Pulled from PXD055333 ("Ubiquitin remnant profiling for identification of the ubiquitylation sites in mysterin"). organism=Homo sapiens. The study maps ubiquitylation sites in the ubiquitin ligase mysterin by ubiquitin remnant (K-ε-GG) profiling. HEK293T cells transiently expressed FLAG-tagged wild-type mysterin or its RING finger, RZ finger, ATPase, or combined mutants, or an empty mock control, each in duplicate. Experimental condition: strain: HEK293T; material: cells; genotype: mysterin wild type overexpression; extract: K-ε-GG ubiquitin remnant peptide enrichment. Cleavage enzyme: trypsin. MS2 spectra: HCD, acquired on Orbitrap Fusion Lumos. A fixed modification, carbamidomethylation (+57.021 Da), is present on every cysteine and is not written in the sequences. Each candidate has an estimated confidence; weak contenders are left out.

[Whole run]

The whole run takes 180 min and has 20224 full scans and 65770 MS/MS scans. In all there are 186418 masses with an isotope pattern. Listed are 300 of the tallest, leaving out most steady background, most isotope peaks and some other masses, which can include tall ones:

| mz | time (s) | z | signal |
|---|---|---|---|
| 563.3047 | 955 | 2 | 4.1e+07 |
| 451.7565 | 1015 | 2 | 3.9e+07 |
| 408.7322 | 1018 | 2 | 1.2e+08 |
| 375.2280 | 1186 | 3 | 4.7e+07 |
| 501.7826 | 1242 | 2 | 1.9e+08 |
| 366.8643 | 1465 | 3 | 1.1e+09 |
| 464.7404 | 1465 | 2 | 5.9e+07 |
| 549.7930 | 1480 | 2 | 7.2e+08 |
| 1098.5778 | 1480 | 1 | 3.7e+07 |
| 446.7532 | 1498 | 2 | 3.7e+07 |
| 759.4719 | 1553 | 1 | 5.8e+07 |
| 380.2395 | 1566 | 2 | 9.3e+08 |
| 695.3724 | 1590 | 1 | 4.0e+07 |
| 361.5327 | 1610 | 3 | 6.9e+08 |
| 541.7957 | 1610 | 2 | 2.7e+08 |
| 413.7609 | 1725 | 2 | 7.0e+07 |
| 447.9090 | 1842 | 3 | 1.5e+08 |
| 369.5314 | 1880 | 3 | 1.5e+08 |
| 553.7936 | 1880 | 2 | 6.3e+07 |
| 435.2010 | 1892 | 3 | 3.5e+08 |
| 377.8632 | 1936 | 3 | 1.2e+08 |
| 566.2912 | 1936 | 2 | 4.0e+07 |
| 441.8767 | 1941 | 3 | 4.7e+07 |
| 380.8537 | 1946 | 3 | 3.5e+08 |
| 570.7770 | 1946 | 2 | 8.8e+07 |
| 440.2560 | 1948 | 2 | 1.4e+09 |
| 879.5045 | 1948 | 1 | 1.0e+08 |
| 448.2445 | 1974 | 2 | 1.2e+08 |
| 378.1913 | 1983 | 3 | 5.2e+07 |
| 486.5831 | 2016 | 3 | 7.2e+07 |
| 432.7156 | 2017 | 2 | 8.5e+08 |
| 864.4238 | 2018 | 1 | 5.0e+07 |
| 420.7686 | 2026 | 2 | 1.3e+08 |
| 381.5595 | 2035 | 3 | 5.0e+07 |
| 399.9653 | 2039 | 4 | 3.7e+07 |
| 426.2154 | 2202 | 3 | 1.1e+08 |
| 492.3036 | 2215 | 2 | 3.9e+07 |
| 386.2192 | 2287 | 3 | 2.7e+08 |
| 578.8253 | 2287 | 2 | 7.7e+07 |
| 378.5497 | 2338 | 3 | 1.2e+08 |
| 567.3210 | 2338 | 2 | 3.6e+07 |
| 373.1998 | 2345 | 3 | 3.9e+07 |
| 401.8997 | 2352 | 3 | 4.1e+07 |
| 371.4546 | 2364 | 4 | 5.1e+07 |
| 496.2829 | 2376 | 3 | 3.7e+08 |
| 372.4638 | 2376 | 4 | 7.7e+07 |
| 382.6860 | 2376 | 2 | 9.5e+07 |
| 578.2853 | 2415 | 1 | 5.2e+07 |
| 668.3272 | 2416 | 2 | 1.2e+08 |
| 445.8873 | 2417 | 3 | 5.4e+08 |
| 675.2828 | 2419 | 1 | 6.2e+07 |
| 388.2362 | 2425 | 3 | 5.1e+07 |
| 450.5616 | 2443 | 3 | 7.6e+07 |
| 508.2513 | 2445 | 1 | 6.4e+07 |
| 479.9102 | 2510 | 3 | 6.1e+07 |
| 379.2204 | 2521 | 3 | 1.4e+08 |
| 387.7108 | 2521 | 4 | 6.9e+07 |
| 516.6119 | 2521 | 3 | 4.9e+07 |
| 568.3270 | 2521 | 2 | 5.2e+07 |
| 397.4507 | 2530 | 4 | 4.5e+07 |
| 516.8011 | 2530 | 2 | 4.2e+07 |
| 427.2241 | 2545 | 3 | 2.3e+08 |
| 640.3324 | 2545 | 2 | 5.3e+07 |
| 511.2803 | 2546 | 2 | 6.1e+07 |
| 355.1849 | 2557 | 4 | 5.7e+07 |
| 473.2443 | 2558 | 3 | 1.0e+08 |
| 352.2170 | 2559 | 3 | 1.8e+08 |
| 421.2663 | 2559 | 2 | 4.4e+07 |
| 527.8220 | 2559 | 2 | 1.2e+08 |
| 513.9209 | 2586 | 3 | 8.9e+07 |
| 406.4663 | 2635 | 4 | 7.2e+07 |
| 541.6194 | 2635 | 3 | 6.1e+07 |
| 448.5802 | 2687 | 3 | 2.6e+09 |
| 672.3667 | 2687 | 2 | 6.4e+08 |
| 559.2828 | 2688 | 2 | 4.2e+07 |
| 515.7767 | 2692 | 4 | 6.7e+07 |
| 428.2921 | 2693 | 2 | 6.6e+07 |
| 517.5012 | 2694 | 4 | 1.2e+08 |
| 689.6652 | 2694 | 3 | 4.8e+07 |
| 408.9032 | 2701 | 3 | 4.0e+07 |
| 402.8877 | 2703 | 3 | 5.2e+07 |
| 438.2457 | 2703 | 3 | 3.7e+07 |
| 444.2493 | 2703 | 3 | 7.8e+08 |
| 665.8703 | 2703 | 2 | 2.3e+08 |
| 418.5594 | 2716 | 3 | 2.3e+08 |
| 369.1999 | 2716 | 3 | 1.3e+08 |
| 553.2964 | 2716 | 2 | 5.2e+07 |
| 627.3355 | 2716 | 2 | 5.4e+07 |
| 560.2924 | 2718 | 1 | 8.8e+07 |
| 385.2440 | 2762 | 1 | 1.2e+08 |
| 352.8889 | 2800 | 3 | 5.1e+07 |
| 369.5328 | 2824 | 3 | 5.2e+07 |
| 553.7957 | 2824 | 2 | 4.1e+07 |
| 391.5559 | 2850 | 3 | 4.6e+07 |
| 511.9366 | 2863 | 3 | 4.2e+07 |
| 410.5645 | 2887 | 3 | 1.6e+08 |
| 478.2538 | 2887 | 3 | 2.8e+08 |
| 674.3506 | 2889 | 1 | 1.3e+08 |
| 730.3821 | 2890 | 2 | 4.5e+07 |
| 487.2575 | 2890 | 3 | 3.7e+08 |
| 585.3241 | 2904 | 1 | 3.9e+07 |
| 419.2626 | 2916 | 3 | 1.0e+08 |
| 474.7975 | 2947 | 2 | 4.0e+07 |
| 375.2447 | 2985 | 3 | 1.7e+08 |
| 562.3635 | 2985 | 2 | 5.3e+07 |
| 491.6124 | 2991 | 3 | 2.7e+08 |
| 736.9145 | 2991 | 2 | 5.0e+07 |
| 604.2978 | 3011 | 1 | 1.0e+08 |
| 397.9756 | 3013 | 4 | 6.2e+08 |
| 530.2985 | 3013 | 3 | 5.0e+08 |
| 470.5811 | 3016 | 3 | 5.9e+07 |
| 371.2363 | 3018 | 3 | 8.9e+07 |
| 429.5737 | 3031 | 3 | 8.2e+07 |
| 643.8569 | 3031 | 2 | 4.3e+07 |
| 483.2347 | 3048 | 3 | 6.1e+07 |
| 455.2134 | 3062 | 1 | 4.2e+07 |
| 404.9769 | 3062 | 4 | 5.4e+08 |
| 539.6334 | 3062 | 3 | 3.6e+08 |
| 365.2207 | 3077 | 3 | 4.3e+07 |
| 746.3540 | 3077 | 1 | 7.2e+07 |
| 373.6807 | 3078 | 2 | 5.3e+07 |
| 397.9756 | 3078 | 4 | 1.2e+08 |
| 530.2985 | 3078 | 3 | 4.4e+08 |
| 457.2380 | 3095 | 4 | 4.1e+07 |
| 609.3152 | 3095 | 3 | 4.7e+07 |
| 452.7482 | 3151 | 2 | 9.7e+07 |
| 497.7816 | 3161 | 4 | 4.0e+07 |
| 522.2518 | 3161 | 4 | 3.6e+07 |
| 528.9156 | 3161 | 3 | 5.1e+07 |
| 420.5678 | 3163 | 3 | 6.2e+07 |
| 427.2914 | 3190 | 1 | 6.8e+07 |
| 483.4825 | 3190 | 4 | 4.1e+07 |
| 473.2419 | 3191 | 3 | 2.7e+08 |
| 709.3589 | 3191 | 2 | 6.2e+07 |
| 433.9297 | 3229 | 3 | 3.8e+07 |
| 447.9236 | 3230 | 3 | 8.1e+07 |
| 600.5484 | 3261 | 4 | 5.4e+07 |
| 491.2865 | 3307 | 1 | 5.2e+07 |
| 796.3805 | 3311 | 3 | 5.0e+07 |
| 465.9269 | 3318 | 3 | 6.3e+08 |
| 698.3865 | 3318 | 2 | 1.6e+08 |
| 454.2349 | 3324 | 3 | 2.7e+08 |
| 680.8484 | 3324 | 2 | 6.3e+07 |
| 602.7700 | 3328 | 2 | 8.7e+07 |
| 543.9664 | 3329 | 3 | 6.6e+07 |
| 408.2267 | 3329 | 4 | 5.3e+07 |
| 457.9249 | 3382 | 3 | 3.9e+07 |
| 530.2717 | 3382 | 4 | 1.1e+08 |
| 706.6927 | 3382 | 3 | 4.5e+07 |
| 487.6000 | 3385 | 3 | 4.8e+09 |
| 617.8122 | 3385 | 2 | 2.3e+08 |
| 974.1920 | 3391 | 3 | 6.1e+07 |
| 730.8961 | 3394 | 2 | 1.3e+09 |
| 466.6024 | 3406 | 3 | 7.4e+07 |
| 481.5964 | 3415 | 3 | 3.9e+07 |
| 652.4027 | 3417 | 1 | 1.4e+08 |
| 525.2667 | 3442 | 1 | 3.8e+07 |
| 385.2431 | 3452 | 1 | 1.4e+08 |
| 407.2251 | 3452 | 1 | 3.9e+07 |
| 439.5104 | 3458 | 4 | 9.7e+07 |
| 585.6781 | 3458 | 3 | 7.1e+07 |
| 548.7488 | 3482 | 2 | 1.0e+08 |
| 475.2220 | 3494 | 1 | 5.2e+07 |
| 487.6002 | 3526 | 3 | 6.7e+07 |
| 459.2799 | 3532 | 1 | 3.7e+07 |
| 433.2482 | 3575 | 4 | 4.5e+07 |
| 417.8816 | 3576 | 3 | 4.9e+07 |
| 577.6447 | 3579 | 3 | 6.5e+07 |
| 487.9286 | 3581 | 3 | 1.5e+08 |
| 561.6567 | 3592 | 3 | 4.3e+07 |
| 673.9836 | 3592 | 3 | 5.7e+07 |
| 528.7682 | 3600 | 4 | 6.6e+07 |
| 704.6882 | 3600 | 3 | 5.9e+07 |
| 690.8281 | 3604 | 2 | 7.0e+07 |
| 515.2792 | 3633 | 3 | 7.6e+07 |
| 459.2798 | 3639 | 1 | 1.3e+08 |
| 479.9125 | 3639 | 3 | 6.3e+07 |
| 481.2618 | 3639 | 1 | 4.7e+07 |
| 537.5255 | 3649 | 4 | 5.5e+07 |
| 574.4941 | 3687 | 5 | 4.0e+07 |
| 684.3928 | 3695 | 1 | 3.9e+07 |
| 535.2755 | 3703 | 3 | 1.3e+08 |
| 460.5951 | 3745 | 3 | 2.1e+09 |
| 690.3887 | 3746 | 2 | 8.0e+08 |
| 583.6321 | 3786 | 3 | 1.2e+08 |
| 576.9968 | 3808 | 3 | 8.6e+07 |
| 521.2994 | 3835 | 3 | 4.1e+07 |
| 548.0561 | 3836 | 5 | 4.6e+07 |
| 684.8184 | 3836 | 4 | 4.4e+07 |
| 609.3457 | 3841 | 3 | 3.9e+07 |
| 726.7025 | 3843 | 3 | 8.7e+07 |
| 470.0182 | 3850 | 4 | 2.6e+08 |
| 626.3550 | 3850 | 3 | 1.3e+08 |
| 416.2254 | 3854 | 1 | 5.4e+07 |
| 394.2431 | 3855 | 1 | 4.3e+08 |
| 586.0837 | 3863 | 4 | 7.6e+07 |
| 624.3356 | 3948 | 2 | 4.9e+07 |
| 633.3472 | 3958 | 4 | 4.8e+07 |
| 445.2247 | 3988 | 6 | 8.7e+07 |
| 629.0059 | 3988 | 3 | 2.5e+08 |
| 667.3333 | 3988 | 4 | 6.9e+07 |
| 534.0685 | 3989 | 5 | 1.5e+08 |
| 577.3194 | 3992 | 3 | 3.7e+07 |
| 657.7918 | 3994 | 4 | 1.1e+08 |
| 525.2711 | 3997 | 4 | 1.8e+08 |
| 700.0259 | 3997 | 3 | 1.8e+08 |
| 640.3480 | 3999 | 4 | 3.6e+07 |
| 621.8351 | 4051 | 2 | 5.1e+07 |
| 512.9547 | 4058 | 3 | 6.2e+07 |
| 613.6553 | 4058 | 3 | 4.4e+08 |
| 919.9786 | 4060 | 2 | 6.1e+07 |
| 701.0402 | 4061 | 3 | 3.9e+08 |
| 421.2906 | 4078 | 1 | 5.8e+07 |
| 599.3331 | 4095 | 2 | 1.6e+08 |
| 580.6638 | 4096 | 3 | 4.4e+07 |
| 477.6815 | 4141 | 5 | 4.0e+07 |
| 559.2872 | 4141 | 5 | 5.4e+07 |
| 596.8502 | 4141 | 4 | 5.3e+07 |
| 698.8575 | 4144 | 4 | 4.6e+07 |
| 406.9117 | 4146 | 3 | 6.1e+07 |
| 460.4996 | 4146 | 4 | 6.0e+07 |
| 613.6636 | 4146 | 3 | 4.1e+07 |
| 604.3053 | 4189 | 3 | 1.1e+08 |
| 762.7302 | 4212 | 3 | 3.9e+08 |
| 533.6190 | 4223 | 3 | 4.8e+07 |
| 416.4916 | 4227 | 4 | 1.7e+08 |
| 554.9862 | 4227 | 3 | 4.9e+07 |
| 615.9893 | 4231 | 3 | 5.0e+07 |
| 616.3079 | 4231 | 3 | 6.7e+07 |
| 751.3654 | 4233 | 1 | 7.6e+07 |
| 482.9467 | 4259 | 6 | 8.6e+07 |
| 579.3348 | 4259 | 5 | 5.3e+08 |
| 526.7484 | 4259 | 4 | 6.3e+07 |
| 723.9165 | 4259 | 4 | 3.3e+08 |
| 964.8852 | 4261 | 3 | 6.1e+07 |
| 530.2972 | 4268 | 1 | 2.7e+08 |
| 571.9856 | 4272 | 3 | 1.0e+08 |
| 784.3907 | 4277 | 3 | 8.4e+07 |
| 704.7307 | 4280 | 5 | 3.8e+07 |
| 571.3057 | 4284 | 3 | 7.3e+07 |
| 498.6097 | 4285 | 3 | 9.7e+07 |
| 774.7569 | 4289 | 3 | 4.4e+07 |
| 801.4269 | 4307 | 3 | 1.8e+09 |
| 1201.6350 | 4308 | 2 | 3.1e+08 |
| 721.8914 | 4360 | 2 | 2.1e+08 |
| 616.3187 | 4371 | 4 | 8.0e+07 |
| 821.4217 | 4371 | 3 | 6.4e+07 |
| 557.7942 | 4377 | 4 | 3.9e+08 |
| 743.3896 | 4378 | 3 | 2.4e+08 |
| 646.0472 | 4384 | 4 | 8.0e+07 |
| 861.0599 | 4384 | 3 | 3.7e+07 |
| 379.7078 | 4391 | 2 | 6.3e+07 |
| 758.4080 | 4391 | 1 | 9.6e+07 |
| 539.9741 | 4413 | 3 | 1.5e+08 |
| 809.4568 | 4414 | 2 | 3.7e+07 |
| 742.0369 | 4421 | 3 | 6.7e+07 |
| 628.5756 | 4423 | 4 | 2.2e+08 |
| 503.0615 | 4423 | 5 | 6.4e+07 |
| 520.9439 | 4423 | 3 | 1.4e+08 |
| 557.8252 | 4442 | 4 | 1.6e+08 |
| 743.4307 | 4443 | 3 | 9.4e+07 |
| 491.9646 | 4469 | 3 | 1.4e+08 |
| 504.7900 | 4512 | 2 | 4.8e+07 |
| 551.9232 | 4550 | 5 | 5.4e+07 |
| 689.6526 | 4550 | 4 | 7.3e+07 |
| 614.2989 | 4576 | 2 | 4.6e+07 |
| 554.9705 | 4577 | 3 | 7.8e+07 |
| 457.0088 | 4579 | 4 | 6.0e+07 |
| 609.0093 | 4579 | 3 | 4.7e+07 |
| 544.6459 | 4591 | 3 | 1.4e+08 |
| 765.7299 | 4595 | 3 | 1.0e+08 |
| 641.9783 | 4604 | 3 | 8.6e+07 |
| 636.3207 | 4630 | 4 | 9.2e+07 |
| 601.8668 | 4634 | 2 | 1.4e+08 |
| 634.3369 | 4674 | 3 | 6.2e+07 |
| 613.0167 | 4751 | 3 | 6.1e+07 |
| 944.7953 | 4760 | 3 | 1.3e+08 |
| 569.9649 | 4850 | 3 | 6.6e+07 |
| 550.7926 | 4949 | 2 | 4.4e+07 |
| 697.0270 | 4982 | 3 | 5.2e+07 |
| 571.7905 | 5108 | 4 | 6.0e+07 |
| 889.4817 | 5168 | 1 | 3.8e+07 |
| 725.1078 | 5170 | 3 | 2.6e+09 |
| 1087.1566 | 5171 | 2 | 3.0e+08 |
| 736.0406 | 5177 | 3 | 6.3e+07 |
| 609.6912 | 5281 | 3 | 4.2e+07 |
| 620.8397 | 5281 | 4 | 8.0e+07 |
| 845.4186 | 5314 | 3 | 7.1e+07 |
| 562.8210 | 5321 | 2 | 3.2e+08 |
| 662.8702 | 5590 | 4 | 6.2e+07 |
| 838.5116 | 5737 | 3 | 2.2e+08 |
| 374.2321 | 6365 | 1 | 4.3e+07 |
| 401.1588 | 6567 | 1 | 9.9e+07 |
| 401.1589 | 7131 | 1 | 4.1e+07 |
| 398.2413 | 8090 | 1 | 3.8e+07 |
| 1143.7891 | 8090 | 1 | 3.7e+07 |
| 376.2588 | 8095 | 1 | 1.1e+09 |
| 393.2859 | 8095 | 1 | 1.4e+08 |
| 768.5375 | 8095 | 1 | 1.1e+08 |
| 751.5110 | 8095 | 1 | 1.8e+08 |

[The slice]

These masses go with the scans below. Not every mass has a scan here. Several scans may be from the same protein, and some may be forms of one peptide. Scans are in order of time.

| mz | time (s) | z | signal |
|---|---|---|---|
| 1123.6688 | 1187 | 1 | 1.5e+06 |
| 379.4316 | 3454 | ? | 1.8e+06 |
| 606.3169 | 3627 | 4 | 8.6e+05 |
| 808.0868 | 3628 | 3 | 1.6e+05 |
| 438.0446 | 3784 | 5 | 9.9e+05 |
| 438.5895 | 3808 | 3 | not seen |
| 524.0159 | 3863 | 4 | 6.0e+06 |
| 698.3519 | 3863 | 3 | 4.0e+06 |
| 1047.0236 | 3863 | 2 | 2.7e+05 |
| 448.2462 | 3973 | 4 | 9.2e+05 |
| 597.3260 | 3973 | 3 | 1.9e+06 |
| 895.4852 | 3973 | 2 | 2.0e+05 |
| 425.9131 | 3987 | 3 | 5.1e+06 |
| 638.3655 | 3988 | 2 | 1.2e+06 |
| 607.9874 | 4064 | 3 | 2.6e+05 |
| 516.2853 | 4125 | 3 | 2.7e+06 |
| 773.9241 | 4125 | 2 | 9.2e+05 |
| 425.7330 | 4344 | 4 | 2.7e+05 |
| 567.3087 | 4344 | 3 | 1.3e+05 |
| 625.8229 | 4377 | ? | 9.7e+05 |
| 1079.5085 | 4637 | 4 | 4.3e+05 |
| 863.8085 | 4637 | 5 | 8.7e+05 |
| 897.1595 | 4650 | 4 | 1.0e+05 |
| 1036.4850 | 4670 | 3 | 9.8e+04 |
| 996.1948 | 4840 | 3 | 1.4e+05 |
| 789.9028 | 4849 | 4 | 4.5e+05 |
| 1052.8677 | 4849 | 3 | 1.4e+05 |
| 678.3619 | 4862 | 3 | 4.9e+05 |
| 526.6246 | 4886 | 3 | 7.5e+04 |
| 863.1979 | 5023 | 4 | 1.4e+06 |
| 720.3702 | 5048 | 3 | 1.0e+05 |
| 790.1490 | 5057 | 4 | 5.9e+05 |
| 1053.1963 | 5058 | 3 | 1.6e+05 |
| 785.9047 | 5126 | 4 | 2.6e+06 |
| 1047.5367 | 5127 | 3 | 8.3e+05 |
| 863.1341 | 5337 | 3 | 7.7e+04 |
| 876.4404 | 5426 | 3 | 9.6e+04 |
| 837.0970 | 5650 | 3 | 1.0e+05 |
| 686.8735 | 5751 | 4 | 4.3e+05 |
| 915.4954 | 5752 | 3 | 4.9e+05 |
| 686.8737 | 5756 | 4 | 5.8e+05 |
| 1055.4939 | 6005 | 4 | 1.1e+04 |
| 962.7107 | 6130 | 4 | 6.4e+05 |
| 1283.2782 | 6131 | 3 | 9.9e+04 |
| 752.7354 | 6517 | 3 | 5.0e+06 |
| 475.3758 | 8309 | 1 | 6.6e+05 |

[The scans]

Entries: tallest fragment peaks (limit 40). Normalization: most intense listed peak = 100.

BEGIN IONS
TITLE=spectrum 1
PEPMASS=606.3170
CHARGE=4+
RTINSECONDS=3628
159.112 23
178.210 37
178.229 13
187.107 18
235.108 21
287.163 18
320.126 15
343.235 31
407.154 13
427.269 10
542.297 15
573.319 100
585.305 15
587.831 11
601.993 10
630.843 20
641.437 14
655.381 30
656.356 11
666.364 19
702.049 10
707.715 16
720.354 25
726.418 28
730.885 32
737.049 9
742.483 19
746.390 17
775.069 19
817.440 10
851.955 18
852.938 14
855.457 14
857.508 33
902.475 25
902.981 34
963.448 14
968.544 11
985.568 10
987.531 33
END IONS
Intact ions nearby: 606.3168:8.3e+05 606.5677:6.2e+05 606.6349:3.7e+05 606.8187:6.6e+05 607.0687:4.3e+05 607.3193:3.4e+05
Shortlist:
1. VSDFGLTK[+114.0429]EASSTQDTGKLPVK (prob. 0.99)
Labelled peaks:
- a2, 159.112
- b2, 187.107
- internal DFG, 320.126
- y3, 343.235
- internal SDFG, 407.154
- y16+++, 601.993
- y12++, 630.843
- y6, 641.437
- y13++, 666.364
- y19+++, 707.715
- b7, 720.354
- y14++, 730.885
- y7, 742.483
- y21+++, 775.069
- y15++, 851.955
- y8, 857.508
- y16++, 902.475
- y16++ isotope, 902.981
- y9-NH3, 968.544
- y9, 985.568
- y18++, 987.531

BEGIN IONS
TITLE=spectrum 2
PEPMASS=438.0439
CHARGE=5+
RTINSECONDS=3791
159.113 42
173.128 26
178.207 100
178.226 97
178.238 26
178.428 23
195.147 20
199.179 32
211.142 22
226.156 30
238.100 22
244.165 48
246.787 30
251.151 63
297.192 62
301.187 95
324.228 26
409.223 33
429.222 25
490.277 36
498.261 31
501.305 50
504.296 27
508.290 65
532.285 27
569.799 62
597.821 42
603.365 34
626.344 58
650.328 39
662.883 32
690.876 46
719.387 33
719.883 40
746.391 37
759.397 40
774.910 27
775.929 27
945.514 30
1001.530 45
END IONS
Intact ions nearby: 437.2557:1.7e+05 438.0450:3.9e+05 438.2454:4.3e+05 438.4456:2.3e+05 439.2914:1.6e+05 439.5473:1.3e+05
Shortlist: unassigned

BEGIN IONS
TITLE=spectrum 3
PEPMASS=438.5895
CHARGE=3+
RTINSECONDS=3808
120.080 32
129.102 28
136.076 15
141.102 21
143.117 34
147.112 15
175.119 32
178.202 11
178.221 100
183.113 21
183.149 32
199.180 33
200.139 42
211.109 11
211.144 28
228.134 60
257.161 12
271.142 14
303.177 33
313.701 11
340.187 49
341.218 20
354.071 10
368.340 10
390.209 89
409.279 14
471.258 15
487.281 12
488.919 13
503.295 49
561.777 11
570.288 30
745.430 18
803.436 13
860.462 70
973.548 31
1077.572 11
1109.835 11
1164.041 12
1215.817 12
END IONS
Shortlist:
1. INLIDK[+114.0429]ISQR (prob. 0.99)
Labelled peaks:
- y1, 175.119
- a2, 200.139
- b2-NH3, 211.109
- b2, 228.134
- y2, 303.177
- b3, 341.218
- y3, 390.209
- internal IDK[+114.0429], 471.258
- y7++, 487.281
- y4, 503.295
- y5, 745.430
- y6, 860.462
- y7, 973.548

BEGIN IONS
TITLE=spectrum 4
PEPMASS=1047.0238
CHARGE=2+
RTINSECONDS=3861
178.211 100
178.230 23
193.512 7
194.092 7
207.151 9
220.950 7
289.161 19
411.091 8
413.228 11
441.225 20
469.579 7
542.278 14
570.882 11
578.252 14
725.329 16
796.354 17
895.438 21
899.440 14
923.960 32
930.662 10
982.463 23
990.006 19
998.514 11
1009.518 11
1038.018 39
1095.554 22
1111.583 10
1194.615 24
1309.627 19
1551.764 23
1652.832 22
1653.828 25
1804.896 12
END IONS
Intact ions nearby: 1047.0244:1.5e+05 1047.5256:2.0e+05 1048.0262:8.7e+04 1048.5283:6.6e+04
Shortlist:
1. FVGHTK[+114.0429]DVLSVAFSSDNR (prob. 0.99)
Labelled peaks:
- y2, 289.161
- a4, 413.228
- b4, 441.225
- b5, 542.278
- y5, 578.252
- y6, 725.329
- y7, 796.354
- y8, 895.438
- b7, 899.440
- y16++, 923.960
- y9, 982.463
- b8, 998.514
- p-H2O++, 1038.018
- y10, 1095.554
- b9, 1111.583
- y11, 1194.615
- y12, 1309.627
- y13, 1551.764
- y14, 1652.832
- y14 isotope, 1653.828
- b16, 1804.896

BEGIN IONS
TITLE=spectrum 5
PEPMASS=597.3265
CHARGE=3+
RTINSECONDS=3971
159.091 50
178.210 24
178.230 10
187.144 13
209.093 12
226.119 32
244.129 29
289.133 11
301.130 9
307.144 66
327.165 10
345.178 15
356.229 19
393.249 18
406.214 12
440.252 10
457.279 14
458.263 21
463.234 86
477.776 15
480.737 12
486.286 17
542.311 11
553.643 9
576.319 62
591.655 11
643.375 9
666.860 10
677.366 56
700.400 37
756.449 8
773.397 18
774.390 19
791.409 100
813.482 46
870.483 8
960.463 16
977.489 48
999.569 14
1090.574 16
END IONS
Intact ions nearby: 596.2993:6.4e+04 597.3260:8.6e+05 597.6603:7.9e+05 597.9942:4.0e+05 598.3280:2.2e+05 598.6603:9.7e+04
Shortlist:
1. DKTIK[+114.0429]LWNTLGVCK (prob. 0.99)
Labelled peaks:
- Imm-W, 159.091
- b2-H2O, 226.119
- b2, 244.129
- y2-H2O, 289.133
- internal WN, 301.130
- y2, 307.144
- b3-H2O, 327.165
- b3, 345.178
- internal IK[+114.0429], 356.229
- y3, 406.214
- b4-H2O, 440.252
- internal TIK[+114.0429], 457.279
- b4, 458.263
- y4, 463.234
- y8-NH3++, 480.737
- internal K[+114.0429]LW, 542.311
- y5, 576.319
- p-NH3+++, 591.655
- y10++, 666.860
- y6, 677.366
- b5, 700.400
- y7-H2O, 773.397
- y7-NH3, 774.390
- y7, 791.409
- b6, 813.482
- y8-NH3, 960.463
- y8, 977.489
- b7, 999.569
- y9, 1090.574

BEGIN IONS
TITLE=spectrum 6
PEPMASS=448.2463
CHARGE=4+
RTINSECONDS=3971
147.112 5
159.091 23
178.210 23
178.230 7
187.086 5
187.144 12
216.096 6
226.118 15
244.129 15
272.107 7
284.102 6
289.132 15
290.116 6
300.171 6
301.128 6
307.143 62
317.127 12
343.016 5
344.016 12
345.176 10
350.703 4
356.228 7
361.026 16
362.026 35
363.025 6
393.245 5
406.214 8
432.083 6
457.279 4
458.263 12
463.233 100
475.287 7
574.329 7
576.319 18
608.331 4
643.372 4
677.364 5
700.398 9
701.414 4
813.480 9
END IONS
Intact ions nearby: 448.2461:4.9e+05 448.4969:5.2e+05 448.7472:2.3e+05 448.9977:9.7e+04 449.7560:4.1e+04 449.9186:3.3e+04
The same neutral mass as scan 5, in a different charge state and at about the same time. Recurring here: that scan's b4, b5, b6, y2, y3, y4, y5 and y6.
Shortlist:
1. DKTIK[+114.0429]LWNTLGVCK (prob. 0.99)
Labelled peaks:
- y1, 147.112
- Imm-W, 159.091
- internal NT, 216.096
- b2-H2O, 226.118
- b2, 244.129
- y2-H2O, 289.132
- y2-NH3, 290.116
- internal LW, 300.171
- internal WN, 301.128
- y2, 307.143
- internal GVC, 317.127
- b3, 345.176
- b5++, 350.703
- internal IK[+114.0429], 356.228
- y3, 406.214
- internal TIK[+114.0429], 457.279
- b4, 458.263
- y4, 463.233
- y5, 576.319
- y6, 677.364
- b5, 700.398
- b6, 813.480

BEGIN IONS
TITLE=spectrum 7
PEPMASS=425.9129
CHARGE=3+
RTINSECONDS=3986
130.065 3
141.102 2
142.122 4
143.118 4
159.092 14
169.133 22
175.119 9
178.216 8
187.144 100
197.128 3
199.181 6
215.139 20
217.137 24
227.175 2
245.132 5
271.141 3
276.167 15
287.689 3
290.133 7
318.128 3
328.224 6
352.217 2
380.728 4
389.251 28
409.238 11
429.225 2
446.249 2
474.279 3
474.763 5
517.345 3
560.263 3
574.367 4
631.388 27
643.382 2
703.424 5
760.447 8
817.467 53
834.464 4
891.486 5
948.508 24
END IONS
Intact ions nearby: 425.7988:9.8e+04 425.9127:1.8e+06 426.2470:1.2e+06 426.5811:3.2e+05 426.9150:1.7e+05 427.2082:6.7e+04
Shortlist:
1. TIIMWK[+114.0429]LTR (prob. 0.99)
Labelled peaks:
- Imm-W, 159.092
- y1, 175.119
- a2, 187.144
- b2-H2O, 197.128
- internal II-CO, 199.181
- b2, 215.139
- internal IM-CO, 217.137
- internal II, 227.175
- internal IM, 245.132
- y2, 276.167
- internal MW-CO, 290.133
- internal MW, 318.128
- b3, 328.224
- y3, 389.251
- y5++, 409.238
- internal WK[+114.0429], 429.225
- y6++, 474.763
- internal MWK[+114.0429], 560.263
- y4, 631.388
- y5, 817.467
- y6, 948.508

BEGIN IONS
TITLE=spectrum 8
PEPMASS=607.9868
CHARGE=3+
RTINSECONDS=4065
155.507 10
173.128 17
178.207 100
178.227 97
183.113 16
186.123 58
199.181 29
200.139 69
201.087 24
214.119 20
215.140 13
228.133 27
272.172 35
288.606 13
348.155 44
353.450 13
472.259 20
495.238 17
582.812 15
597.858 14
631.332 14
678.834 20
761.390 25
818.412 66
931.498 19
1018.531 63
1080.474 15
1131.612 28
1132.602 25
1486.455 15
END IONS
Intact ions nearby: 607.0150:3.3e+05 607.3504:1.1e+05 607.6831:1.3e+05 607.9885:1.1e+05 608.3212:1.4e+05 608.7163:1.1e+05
Shortlist:
1. NLFSQTLSLGSQK[+114.0429]ER (prob. 0.90)
Labelled peaks:
- a2, 200.139
- b2, 228.133
- y5, 761.390
- y6, 818.412
- y7, 931.498
- y8, 1018.531
- y9, 1131.612

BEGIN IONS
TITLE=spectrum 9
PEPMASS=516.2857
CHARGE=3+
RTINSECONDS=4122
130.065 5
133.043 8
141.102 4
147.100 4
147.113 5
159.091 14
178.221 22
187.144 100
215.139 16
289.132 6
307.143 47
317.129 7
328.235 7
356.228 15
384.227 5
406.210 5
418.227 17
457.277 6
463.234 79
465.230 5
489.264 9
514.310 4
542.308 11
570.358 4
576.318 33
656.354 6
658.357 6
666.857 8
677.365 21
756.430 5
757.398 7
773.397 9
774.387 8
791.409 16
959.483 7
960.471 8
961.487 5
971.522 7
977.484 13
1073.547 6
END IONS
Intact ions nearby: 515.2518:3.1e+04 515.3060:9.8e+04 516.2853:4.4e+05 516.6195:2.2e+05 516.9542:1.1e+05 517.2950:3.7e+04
Compared with scan 6, the neutral mass is about 243.12 Da lighter. The peaks in common include scan 6's y1, y2, y3, y4, y5 and y6. Shifted by that mass: scan 6's b4 to 215.139 (b2 here), b5 to 457.277 (b3 here), b6 to 570.358 (b4 here).
Shortlist:
1. TIK[+114.0429]LWNTLGVCK (prob. 0.99)
Labelled peaks:
- Imm-C(cam), 133.043
- y1, 147.113
- Imm-W, 159.091
- a2, 187.144
- b2, 215.139
- y2-H2O, 289.132
- y2, 307.143
- internal GVC, 317.129
- internal IK[+114.0429]-CO, 328.235
- internal IK[+114.0429], 356.228
- y3, 406.210
- b3, 457.277
- y4, 463.234
- internal K[+114.0429]LW, 542.308
- b4, 570.358
- y5, 576.318
- internal K[+114.0429]LWN, 656.354
- y10++, 666.857
- y6, 677.365
- b5, 756.430
- y7-H2O, 773.397
- y7-NH3, 774.387
- y7, 791.409
- y8-H2O, 959.483
- y8-NH3, 960.471
- b7, 971.522
- y8, 977.484
- y9-NH3, 1073.547

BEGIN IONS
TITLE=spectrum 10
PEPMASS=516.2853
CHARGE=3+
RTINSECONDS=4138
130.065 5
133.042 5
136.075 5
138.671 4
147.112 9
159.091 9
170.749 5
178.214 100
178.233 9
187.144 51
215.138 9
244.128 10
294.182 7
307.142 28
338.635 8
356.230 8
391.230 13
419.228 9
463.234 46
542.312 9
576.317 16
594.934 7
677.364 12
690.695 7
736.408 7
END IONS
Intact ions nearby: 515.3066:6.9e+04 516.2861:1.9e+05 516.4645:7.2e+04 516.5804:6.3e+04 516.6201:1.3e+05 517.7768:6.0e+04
Same precursor as scan 9 and at about the same time. Recurring here: that scan's b2, y1, y2, y4, y5 and y6.
Shortlist:
1. TIK[+114.0429]LWNTLGVCK (prob. 0.99)
Labelled peaks:
- Imm-C(cam), 133.042
- y1, 147.112
- Imm-W, 159.091
- a2, 187.144
- b2, 215.138
- y2, 307.142
- internal IK[+114.0429], 356.230
- y4, 463.234
- y5, 576.317
- y6, 677.364

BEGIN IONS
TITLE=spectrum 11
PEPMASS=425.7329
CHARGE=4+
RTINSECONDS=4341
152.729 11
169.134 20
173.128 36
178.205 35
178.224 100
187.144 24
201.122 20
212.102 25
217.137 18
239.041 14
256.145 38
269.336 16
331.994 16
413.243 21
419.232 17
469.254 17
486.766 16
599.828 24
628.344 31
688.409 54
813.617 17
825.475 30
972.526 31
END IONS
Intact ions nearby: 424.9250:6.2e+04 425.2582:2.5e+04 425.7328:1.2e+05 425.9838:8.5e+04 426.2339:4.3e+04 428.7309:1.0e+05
Shortlist:
1. LSLMPWFHGK[+114.0429]ITR (prob. 0.90)
Labelled peaks:
- a2, 173.128
- b2, 201.122
- y6++, 413.243
- y9+++, 419.232
- y7++, 486.766
- y9++, 628.344
- y5, 688.409
- y6, 825.475
- y7, 972.526

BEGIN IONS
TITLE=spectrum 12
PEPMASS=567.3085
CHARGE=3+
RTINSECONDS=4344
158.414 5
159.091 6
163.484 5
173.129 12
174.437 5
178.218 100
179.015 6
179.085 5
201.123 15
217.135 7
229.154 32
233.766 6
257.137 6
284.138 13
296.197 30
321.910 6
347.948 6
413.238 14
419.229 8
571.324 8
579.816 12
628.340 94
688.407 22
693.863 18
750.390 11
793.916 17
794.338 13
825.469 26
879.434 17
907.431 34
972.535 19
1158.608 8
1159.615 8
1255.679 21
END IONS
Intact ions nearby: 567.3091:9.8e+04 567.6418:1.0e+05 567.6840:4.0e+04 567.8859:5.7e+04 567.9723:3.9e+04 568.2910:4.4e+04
Same neutral mass as scan 11, at another charge and at about the same time. The peaks in common include that scan's b2, y5, y6, y6++, y7 and y9++.
Shortlist:
1. LSLMPWFHGK[+114.0429]ITR (prob. 0.99)
Labelled peaks:
- Imm-W, 159.091
- a2, 173.129
- b2, 201.123
- internal PW, 284.138
- b3-H2O, 296.197
- y6++, 413.238
- y8++, 579.816
- y9++, 628.340
- y5, 688.407
- y10++, 693.863
- y11++, 750.390
- y12++, 793.916
- y6, 825.469
- y7, 972.535
- y8, 1158.608
- y8 isotope, 1159.615
- y9, 1255.679

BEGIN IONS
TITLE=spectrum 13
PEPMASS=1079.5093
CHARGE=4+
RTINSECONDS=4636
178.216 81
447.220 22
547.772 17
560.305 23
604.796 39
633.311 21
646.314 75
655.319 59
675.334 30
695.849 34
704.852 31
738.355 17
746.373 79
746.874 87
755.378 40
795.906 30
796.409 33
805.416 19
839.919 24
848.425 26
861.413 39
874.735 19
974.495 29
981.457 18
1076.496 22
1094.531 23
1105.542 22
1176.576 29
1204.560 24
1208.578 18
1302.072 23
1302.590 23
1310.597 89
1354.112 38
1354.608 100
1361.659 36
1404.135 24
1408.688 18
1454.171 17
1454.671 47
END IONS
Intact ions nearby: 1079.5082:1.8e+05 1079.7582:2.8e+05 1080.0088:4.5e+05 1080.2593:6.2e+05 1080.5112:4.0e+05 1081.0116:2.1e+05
Shortlist:
1. TNHIGHTGYLNTVTVSPDGSLCASGGK[+114.0429]DGQAMLWDLNEGK (prob. 0.90)
Labelled peaks:
- y4, 447.220
- b10++, 547.772
- y5, 560.305
- b11++, 604.796
- b12-H2O++, 646.314
- b12++, 655.319
- y6, 675.334
- b13-H2O++, 695.849
- b13++, 704.852
- b14-H2O++, 746.373
- b14-NH3++, 746.874
- b14++, 755.378
- b15-H2O++, 795.906
- b15-NH3++, 796.409
- b16-NH3++, 839.919
- b16++, 848.425
- y7, 861.413
- y8, 974.495
- b9, 981.457
- b10, 1094.531
- y9, 1105.542
- y10, 1176.576
- y22++, 1204.560
- b11, 1208.578
- y24-NH3++, 1302.072
- y24++, 1310.597
- y25++, 1354.112
- y25++ isotope, 1354.608
- y12, 1361.659
- b13, 1408.688
- y27++, 1454.171
- y27++ isotope, 1454.671

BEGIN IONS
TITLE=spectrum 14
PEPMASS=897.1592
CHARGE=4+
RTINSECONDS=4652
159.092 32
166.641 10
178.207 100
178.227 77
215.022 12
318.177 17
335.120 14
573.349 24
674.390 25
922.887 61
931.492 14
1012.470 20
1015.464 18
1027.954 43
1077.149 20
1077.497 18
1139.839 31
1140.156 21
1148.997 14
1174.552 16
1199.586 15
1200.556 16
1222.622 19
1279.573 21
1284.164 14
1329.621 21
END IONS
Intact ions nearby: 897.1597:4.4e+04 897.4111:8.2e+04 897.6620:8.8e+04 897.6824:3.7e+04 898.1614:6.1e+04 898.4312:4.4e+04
Shortlist: unidentified

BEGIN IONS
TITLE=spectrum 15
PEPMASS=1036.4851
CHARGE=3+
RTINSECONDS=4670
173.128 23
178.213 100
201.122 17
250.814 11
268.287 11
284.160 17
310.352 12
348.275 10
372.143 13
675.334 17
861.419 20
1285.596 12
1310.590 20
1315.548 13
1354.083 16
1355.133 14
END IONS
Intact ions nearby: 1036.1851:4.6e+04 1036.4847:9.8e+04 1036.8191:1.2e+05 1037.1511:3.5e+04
Compared with scan 13, this peptide measures about 1207.57 Da lighter. Recurring here: scan 13's y6, y7, y24++ and y25++.
Shortlist:
1. TVTVSPDGSLCASGGK[+114.0429]DGQAMLWDLNEGK (prob. 0.60)
Labelled peaks:
- a2, 173.128
- b2, 201.122
- b3-H2O, 284.160
- y6, 675.334
- y7, 861.419
- y24++, 1310.590
- y25++, 1354.083

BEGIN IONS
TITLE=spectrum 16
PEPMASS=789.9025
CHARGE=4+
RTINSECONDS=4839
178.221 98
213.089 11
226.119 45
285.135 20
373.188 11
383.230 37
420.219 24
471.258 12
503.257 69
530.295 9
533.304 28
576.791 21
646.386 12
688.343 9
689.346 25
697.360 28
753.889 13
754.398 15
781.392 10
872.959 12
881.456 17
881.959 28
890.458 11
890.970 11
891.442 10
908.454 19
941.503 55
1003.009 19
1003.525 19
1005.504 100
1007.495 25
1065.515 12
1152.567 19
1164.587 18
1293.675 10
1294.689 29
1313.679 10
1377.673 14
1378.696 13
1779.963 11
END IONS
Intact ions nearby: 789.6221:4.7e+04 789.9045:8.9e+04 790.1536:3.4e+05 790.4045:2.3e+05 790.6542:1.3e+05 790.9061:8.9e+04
Shortlist:
1. GTLK[+114.0429]GHNGWVTQIATTPQFPDM[+15.9949]ILSASR (prob. 0.90)
Labelled peaks:
- internal PQ, 226.119
- internal PQF, 373.188
- y4, 420.219
- y9-CH4SO++, 471.258
- y9++, 503.257
- y5, 533.304
- y10++, 576.791
- y6, 646.386
- b12-H2O++, 688.343
- y12++, 689.346
- b12++, 697.360
- b13++, 753.889
- y14-H2O++, 781.392
- b16-H2O++, 881.456
- b16-NH3++, 881.959
- b16++, 890.458
- y8, 908.454
- y9-CH4SO, 941.503
- b18++, 1003.009
- y9, 1005.504
- b9, 1065.515
- y10, 1152.567
- b10, 1164.587
- y12-CH4SO, 1313.679
- y12, 1377.673

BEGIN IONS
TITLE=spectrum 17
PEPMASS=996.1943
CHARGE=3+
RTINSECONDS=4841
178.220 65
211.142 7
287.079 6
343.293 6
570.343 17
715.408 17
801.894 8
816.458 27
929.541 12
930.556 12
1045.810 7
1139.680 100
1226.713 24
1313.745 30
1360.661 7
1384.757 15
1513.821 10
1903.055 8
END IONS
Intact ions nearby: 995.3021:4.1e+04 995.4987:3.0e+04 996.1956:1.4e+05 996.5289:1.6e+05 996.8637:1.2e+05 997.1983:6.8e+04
Shortlist:
1. ILNSQSSK[+114.0429]ETSALEASSPLLTGQILER (prob. 0.90)
Labelled peaks:
- internal PL, 211.142
- y10++, 570.343
- y6, 715.408
- b14++, 801.894
- y7, 816.458
- y8, 929.541
- y10, 1139.680
- y11, 1226.713
- y12, 1313.745
- b12, 1360.661
- y14, 1513.821

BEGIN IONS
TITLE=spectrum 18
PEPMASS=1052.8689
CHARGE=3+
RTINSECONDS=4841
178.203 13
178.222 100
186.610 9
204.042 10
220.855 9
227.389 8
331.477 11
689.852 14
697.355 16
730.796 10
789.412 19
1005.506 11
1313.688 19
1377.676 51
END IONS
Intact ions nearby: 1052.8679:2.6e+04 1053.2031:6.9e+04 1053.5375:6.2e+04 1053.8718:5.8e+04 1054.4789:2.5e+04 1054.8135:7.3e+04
The same neutral mass as scan 16, at another charge and at about the same time. The peaks in common include scan 16's b12++, y9 and y12.
Shortlist:
1. GTLK[+114.0429]GHNGWVTQIATTPQFPDM[+15.9949]ILSASR (prob. 0.60)
Labelled peaks:
- b12++, 697.355
- b14++, 789.412
- y9, 1005.506
- y12-CH4SO, 1313.688
- y12, 1377.676

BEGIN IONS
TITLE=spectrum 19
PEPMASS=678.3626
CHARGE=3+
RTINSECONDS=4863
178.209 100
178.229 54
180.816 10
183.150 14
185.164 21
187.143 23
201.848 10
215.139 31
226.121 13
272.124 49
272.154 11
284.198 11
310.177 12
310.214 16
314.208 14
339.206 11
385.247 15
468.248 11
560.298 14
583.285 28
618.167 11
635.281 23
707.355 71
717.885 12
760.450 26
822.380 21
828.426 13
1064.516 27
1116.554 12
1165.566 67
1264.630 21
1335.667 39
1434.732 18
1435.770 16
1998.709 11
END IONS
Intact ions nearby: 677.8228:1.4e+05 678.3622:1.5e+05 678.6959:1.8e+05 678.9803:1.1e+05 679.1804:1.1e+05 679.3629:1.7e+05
Shortlist:
1. GDVLTIVAVTK[+114.0429]DPNWYK (prob. 0.99)
Labelled peaks:
- internal LT-CO, 187.143
- internal LT, 215.139
- b3, 272.124
- internal IVA, 284.198
- y2, 310.177
- internal VLT, 314.208
- internal TIVA, 385.247
- b5-H2O, 468.248
- y8++, 583.285
- y5, 707.355
- y6, 822.380
- y7, 1064.516
- y8, 1165.566
- y9, 1264.630
- y10, 1335.667
- y11, 1434.732

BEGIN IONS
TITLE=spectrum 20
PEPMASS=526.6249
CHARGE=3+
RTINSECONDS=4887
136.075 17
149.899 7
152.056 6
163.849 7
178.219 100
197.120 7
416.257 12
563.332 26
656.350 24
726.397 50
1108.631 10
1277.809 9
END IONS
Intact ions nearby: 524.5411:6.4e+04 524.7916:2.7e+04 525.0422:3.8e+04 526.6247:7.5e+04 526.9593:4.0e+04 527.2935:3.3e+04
Shortlist:
1. K[+114.0429]WNLPVYFQIR (prob. 0.90)
Labelled peaks:
- Imm-Y, 136.075
- y3, 416.257
- y4, 563.332
- b4, 656.350
- y5, 726.397

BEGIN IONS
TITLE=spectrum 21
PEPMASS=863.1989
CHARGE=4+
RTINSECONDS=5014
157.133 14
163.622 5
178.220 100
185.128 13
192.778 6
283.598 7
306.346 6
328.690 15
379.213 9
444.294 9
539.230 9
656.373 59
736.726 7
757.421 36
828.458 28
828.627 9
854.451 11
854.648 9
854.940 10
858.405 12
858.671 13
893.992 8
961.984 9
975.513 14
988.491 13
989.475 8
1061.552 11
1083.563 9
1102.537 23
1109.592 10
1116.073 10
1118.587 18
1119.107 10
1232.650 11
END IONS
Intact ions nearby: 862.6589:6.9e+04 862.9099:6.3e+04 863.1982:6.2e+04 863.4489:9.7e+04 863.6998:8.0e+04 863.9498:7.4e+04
Shortlist: not identified

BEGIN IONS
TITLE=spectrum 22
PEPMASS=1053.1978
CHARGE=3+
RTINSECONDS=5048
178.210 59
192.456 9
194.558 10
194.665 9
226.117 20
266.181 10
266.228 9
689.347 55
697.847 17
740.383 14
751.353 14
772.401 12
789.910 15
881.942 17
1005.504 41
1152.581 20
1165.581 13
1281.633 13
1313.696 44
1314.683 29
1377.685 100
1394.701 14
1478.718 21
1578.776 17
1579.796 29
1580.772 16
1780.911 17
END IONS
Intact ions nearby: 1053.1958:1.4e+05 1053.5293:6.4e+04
Compared with scan 16, the neutral mass is about 0.99 Da heavier. Recurring here: that scan's y9, y10, y12 and y12++. Moved by the same mass, divided by the ion's charge: scan 16's b10 to 1165.581, b12++ to 697.847.
Shortlist:
1. GTLK[+114.0429]GHN[+0.9840]GWVTQIATTPQFPDM[+15.9949]ILSASR (prob. 0.90)
Labelled peaks:
- y12++, 689.347
- b12++, 697.847
- b14++, 789.910
- b16-H2O++, 881.942
- y9, 1005.504
- y10, 1152.581
- b10, 1165.581
- y12-CH4SO, 1313.696
- y12, 1377.685
- b12, 1394.701
- y13, 1478.718
- y14, 1579.796
- b16, 1780.911

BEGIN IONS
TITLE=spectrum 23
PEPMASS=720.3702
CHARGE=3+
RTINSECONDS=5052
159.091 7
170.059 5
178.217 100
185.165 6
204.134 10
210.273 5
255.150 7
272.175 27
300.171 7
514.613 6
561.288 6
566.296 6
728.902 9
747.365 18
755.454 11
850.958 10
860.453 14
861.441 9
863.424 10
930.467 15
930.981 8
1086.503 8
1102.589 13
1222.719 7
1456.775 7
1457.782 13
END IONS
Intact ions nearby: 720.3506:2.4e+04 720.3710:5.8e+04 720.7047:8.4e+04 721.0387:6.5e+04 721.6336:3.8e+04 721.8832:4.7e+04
Shortlist:
1. WLCAATGPSIK[+114.0429]IWDLEGK (prob. 0.90)
Labelled peaks:
- Imm-W, 159.091
- y2, 204.134
- a2, 272.175
- b2, 300.171
- y5, 561.288
- y12++, 728.902
- y6, 747.365
- y7, 860.453
- y16++, 930.467
- y8, 1102.589
- y12, 1456.775

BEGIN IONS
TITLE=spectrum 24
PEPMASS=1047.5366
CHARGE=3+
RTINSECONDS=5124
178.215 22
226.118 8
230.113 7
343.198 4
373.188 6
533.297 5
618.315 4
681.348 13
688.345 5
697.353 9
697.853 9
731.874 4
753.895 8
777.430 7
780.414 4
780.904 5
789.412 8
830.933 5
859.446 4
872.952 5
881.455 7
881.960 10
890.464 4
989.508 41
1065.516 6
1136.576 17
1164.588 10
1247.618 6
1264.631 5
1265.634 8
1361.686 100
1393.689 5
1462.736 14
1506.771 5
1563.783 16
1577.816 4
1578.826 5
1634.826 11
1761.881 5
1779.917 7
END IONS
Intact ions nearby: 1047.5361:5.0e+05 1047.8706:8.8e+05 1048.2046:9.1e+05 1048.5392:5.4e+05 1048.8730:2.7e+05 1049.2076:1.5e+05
Relative to scan 16, this peptide measures about 15.99 Da lighter. The peaks in common include scan 16's b9, b10, b12++, b13++, b16++ and y5. Shifted by that mass, divided by the ion's charge: that scan's y9 to 989.508, y10 to 1136.576, y12 to 1361.686, y12++ to 681.348.
Shortlist:
1. GTLK[+114.0429]GHNGWVTQIATTPQFPDMILSASR (prob. 0.90)
Labelled peaks:
- internal PQ, 226.118
- internal TQ, 230.113
- internal TQI, 343.198
- internal PQF, 373.188
- y5, 533.297
- y12++, 681.348
- b12-H2O++, 688.345
- b12++, 697.353
- b12++ isotope, 697.853
- y13++, 731.874
- b13++, 753.895
- y7, 777.430
- b14-H2O++, 780.414
- b14-NH3++, 780.904
- b14++, 789.412
- b15-H2O++, 830.933
- b16-H2O++, 881.455
- b16-H2O++ isotope, 881.960
- b16++, 890.464
- y9, 989.508
- b9, 1065.516
- y10, 1136.576
- b10, 1164.588
- b11-H2O, 1247.618
- y11, 1264.631
- b11, 1265.634
- y12, 1361.686
- b12, 1393.689
- y13, 1462.736
- b13, 1506.771
- y14, 1563.783
- b14, 1577.816
- b14 isotope, 1578.826
- y15, 1634.826
- b16-H2O, 1761.881
- b16, 1779.917

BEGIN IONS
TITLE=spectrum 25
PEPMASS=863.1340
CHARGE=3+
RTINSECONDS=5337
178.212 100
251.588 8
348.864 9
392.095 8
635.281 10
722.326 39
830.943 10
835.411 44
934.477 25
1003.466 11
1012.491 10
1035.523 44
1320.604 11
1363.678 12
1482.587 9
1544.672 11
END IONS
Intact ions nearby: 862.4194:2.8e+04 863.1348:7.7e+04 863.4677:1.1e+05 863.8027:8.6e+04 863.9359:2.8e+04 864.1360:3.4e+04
Shortlist:
1. ITK[+114.0429]LQNLDALTNLTVLSMQSNR (prob. 0.90)
Labelled peaks:
- y5, 635.281
- y6, 722.326
- y7, 835.411
- y8, 934.477
- y9, 1035.523
- y12, 1363.678

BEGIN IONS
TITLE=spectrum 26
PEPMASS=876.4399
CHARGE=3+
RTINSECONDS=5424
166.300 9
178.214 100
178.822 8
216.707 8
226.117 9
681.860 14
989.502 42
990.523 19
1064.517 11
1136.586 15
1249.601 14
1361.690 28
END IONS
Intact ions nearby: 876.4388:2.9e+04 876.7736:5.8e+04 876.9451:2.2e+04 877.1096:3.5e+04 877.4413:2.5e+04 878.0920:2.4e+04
Relative to scan 24, the neutral mass is about 513.29 Da lighter. Recurring here: scan 24's y9, y10 and y12. Shifted by that mass: scan 24's b14 to 1064.517 (b10 here).
Shortlist:
1. GHNGWVTQIATTPQFPDMILSASR (prob. 0.60)
Labelled peaks:
- y9, 989.502
- b10, 1064.517
- y10, 1136.586
- b12-NH3, 1249.601
- y12, 1361.690

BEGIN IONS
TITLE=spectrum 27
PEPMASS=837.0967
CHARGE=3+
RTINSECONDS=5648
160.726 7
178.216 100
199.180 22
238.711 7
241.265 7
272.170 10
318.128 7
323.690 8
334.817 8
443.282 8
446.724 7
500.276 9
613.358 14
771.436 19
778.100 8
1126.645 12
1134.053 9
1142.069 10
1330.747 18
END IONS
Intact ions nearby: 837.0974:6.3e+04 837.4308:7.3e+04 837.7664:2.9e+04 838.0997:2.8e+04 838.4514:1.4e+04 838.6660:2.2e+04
Shortlist:
1. IIQDLSDSCFGFLK[+114.0429]SALEVPR (prob. 0.90)
Labelled peaks:
- a2, 199.180
- y2, 272.170
- y4, 500.276
- y5, 613.358
- y7, 771.436
- y9, 1126.645
- y19++, 1142.069
- y11, 1330.747

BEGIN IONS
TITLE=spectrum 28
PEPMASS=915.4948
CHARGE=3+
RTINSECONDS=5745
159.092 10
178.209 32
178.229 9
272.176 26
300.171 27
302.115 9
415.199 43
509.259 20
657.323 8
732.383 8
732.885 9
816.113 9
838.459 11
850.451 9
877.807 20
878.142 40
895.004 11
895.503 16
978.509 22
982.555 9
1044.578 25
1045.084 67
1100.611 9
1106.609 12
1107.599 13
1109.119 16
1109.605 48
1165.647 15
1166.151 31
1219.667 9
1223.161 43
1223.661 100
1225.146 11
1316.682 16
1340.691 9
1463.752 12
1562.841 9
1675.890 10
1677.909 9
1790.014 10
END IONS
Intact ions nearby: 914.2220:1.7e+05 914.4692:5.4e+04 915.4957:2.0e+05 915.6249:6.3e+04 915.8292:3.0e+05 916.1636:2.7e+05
Shortlist:
1. IWDLEGK[+114.0429]IIVDELKQEVISTSSK (prob. 0.99)
Labelled peaks:
- Imm-W, 159.092
- a2, 272.176
- b2, 300.171
- internal WD, 302.115
- b3, 415.199
- y5, 509.259
- b5, 657.323
- y13++, 732.383
- y13++ isotope, 732.885
- y15++, 838.459
- y8, 850.451
- y22+++, 877.807
- y22+++ isotope, 878.142
- y16++, 895.004
- y16++ isotope, 895.503
- y9, 978.509
- y18++, 1044.578
- y10, 1106.609
- y19++, 1109.119
- b18-H2O++, 1109.605
- y20++, 1165.647
- y20++ isotope, 1166.151
- y21++, 1223.161
- y21++ isotope, 1223.661
- y13, 1463.752
- y14, 1562.841
- y15, 1675.890

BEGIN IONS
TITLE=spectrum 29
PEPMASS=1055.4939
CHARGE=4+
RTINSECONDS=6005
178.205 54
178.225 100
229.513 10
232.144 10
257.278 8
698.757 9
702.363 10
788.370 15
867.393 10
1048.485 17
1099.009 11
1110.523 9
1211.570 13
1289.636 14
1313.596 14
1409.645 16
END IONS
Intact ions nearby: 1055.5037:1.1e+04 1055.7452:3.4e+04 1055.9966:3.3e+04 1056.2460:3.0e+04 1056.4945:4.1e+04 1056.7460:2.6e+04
Shortlist:
1. FRPASDNPYLQLSQEEEDLEMESVVTTSGVMESMK[+114.0429]K (prob. 0.60)
Labelled peaks:
- b7, 788.370
- y6, 867.393
- b9, 1048.485
- y19-H2O++, 1099.009
- y9, 1110.523
- y10, 1211.570
- b11, 1289.636

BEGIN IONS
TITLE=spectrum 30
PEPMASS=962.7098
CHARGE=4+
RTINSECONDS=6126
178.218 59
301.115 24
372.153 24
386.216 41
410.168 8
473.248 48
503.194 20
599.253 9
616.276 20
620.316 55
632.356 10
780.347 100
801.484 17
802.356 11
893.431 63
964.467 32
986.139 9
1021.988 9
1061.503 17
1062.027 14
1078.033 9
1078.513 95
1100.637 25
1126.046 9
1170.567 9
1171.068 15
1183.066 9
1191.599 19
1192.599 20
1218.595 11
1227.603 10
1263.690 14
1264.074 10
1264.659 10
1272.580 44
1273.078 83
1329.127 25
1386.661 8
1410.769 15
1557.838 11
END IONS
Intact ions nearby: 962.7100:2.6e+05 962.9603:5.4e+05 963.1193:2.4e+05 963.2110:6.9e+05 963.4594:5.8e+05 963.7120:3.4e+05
Shortlist:
1. DGQAMLWDLNEGK[+114.0429]HLYTLDGGDIINALCFSPNR (prob. 0.90)
Labelled peaks:
- b3, 301.115
- b4, 372.153
- y3, 386.216
- y4, 473.248
- b5, 503.194
- b6-NH3, 599.253
- b6, 616.276
- y5, 620.316
- y6, 780.347
- b7, 802.356
- y7, 893.431
- y8, 964.467
- y9, 1078.513
- y10, 1191.599
- y10 isotope, 1192.599
- b22-NH3++, 1264.074
- b22++, 1272.580
- b22++ isotope, 1273.078
- b23++, 1329.127

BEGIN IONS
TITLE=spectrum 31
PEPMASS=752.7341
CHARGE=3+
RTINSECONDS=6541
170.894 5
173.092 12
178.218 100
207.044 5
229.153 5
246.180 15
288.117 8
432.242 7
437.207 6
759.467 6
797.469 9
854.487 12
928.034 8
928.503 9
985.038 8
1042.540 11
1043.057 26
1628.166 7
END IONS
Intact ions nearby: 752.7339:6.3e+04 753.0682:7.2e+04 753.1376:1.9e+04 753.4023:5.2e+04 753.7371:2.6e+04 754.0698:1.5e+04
Shortlist: unidentified

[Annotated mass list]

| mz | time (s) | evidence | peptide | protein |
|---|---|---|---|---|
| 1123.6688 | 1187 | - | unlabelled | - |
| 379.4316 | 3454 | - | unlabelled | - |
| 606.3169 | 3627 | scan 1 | VSDFGLTK[+114.0429]EASSTQDTGKLPVK | CSK |
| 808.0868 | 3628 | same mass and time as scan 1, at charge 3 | VSDFGLTK[+114.0429]EASSTQDTGKLPVK | CSK |
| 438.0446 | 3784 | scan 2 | unlabelled | - |
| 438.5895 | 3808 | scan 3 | INLIDK[+114.0429]ISQR | SNX7 |
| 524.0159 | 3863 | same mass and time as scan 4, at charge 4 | FVGHTK[+114.0429]DVLSVAFSSDNR | RACK1 |
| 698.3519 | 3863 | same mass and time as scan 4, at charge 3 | FVGHTK[+114.0429]DVLSVAFSSDNR | RACK1 |
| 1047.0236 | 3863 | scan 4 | FVGHTK[+114.0429]DVLSVAFSSDNR | RACK1 |
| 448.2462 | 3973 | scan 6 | DKTIK[+114.0429]LWNTLGVCK | RACK1 |
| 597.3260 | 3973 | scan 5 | DKTIK[+114.0429]LWNTLGVCK | RACK1 |
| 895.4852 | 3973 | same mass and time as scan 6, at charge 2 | DKTIK[+114.0429]LWNTLGVCK | RACK1 |
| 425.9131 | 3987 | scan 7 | TIIMWK[+114.0429]LTR | RACK1 |
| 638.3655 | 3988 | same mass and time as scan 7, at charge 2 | TIIMWK[+114.0429]LTR | RACK1 |
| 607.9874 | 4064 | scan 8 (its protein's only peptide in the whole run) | NLFSQTLSLGSQK[+114.0429]ER | SIRT2 (rests on one peptide) |
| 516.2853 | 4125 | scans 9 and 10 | TIK[+114.0429]LWNTLGVCK | RACK1 |
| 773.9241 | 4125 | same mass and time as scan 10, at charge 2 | TIK[+114.0429]LWNTLGVCK | RACK1 |
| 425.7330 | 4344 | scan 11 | LSLMPWFHGK[+114.0429]ITR | CSK |
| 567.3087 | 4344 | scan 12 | LSLMPWFHGK[+114.0429]ITR | CSK |
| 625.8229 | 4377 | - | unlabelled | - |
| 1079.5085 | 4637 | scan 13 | TNHIGHTGYLNTVTVSPDGSLCASGGK[+114.0429]DGQAMLWDLNEGK | RACK1 |
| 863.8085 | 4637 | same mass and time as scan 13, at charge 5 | TNHIGHTGYLNTVTVSPDGSLCASGGK[+114.0429]DGQAMLWDLNEGK | RACK1 |
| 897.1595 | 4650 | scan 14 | unlabelled | - |
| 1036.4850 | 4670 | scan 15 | TVTVSPDGSLCASGGK[+114.0429]DGQAMLWDLNEGK (uncertain) | RACK1, if the peptide is right |
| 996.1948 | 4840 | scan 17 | ILNSQSSK[+114.0429]ETSALEASSPLLTGQILER | COG2 |
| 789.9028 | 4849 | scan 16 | GTLK[+114.0429]GHNGWVTQIATTPQFPDM[+15.9949]ILSASR | RACK1 |
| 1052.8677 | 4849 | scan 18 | GTLK[+114.0429]GHNGWVTQIATTPQFPDM[+15.9949]ILSASR (uncertain) | RACK1, if the peptide is right |
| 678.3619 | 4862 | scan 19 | GDVLTIVAVTK[+114.0429]DPNWYK | CSK |
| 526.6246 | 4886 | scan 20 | K[+114.0429]WNLPVYFQIR | COG2 |
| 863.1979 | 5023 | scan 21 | unlabelled | - |
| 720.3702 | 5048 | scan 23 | WLCAATGPSIK[+114.0429]IWDLEGK | RACK1 |
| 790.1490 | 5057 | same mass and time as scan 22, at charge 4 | GTLK[+114.0429]GHN[+0.9840]GWVTQIATTPQFPDM[+15.9949]ILSASR | RACK1 |
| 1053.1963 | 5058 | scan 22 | GTLK[+114.0429]GHN[+0.9840]GWVTQIATTPQFPDM[+15.9949]ILSASR | RACK1 |
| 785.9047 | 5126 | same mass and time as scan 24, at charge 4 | GTLK[+114.0429]GHNGWVTQIATTPQFPDMILSASR | RACK1 |
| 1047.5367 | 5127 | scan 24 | GTLK[+114.0429]GHNGWVTQIATTPQFPDMILSASR | RACK1 |
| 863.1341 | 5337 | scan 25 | ITK[+114.0429]LQNLDALTNLTVLSMQSNR | PPP1R7 |
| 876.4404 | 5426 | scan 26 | GHNGWVTQIATTPQFPDMILSASR (uncertain) | RACK1, if the peptide is right |
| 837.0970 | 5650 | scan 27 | IIQDLSDSCFGFLK[+114.0429]SALEVPR | COG2 |
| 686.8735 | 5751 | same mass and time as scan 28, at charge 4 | IWDLEGK[+114.0429]IIVDELKQEVISTSSK | RACK1 |
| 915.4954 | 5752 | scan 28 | IWDLEGK[+114.0429]IIVDELKQEVISTSSK | RACK1 |
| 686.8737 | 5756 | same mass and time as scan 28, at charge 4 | IWDLEGK[+114.0429]IIVDELKQEVISTSSK | RACK1 |
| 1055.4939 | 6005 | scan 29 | FRPASDNPYLQLSQEEEDLEMESVVTTSGVMESMK[+114.0429]K (uncertain) | GPR107 (or a close relative), if the peptide is right |
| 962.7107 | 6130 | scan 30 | DGQAMLWDLNEGK[+114.0429]HLYTLDGGDIINALCFSPNR | RACK1 |
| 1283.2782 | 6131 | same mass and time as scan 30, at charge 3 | DGQAMLWDLNEGK[+114.0429]HLYTLDGGDIINALCFSPNR | RACK1 |
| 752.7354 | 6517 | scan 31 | unlabelled | - |
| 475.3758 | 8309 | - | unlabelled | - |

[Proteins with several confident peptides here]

- Scans 1, 11, 12 and 19: 3 peptides of Tyrosine-protein kinase CSK (CSK, P41240). These scans cover residues 33-49, 77-89 and 330-351 of its 450 residues.
- Scans 4, 5, 6, 7, 9, 10, 13, 16, 22, 23, 24, 28 and 30: 9 peptides of Small ribosomal subunit protein RACK1 (RACK1, P63244). These scans cover residues 9-36, 39-47, 101-118, 126-139, 186-245 and 247-280 of its 317 residues. Scans 15, 18 and 26 may belong here too.
- Scans 17, 20 and 27: 3 peptides of Conserved oligomeric Golgi complex subunit 2 (COG2, Q14746). These scans cover residues 146-172, 379-389 and 571-591 of its 738 residues.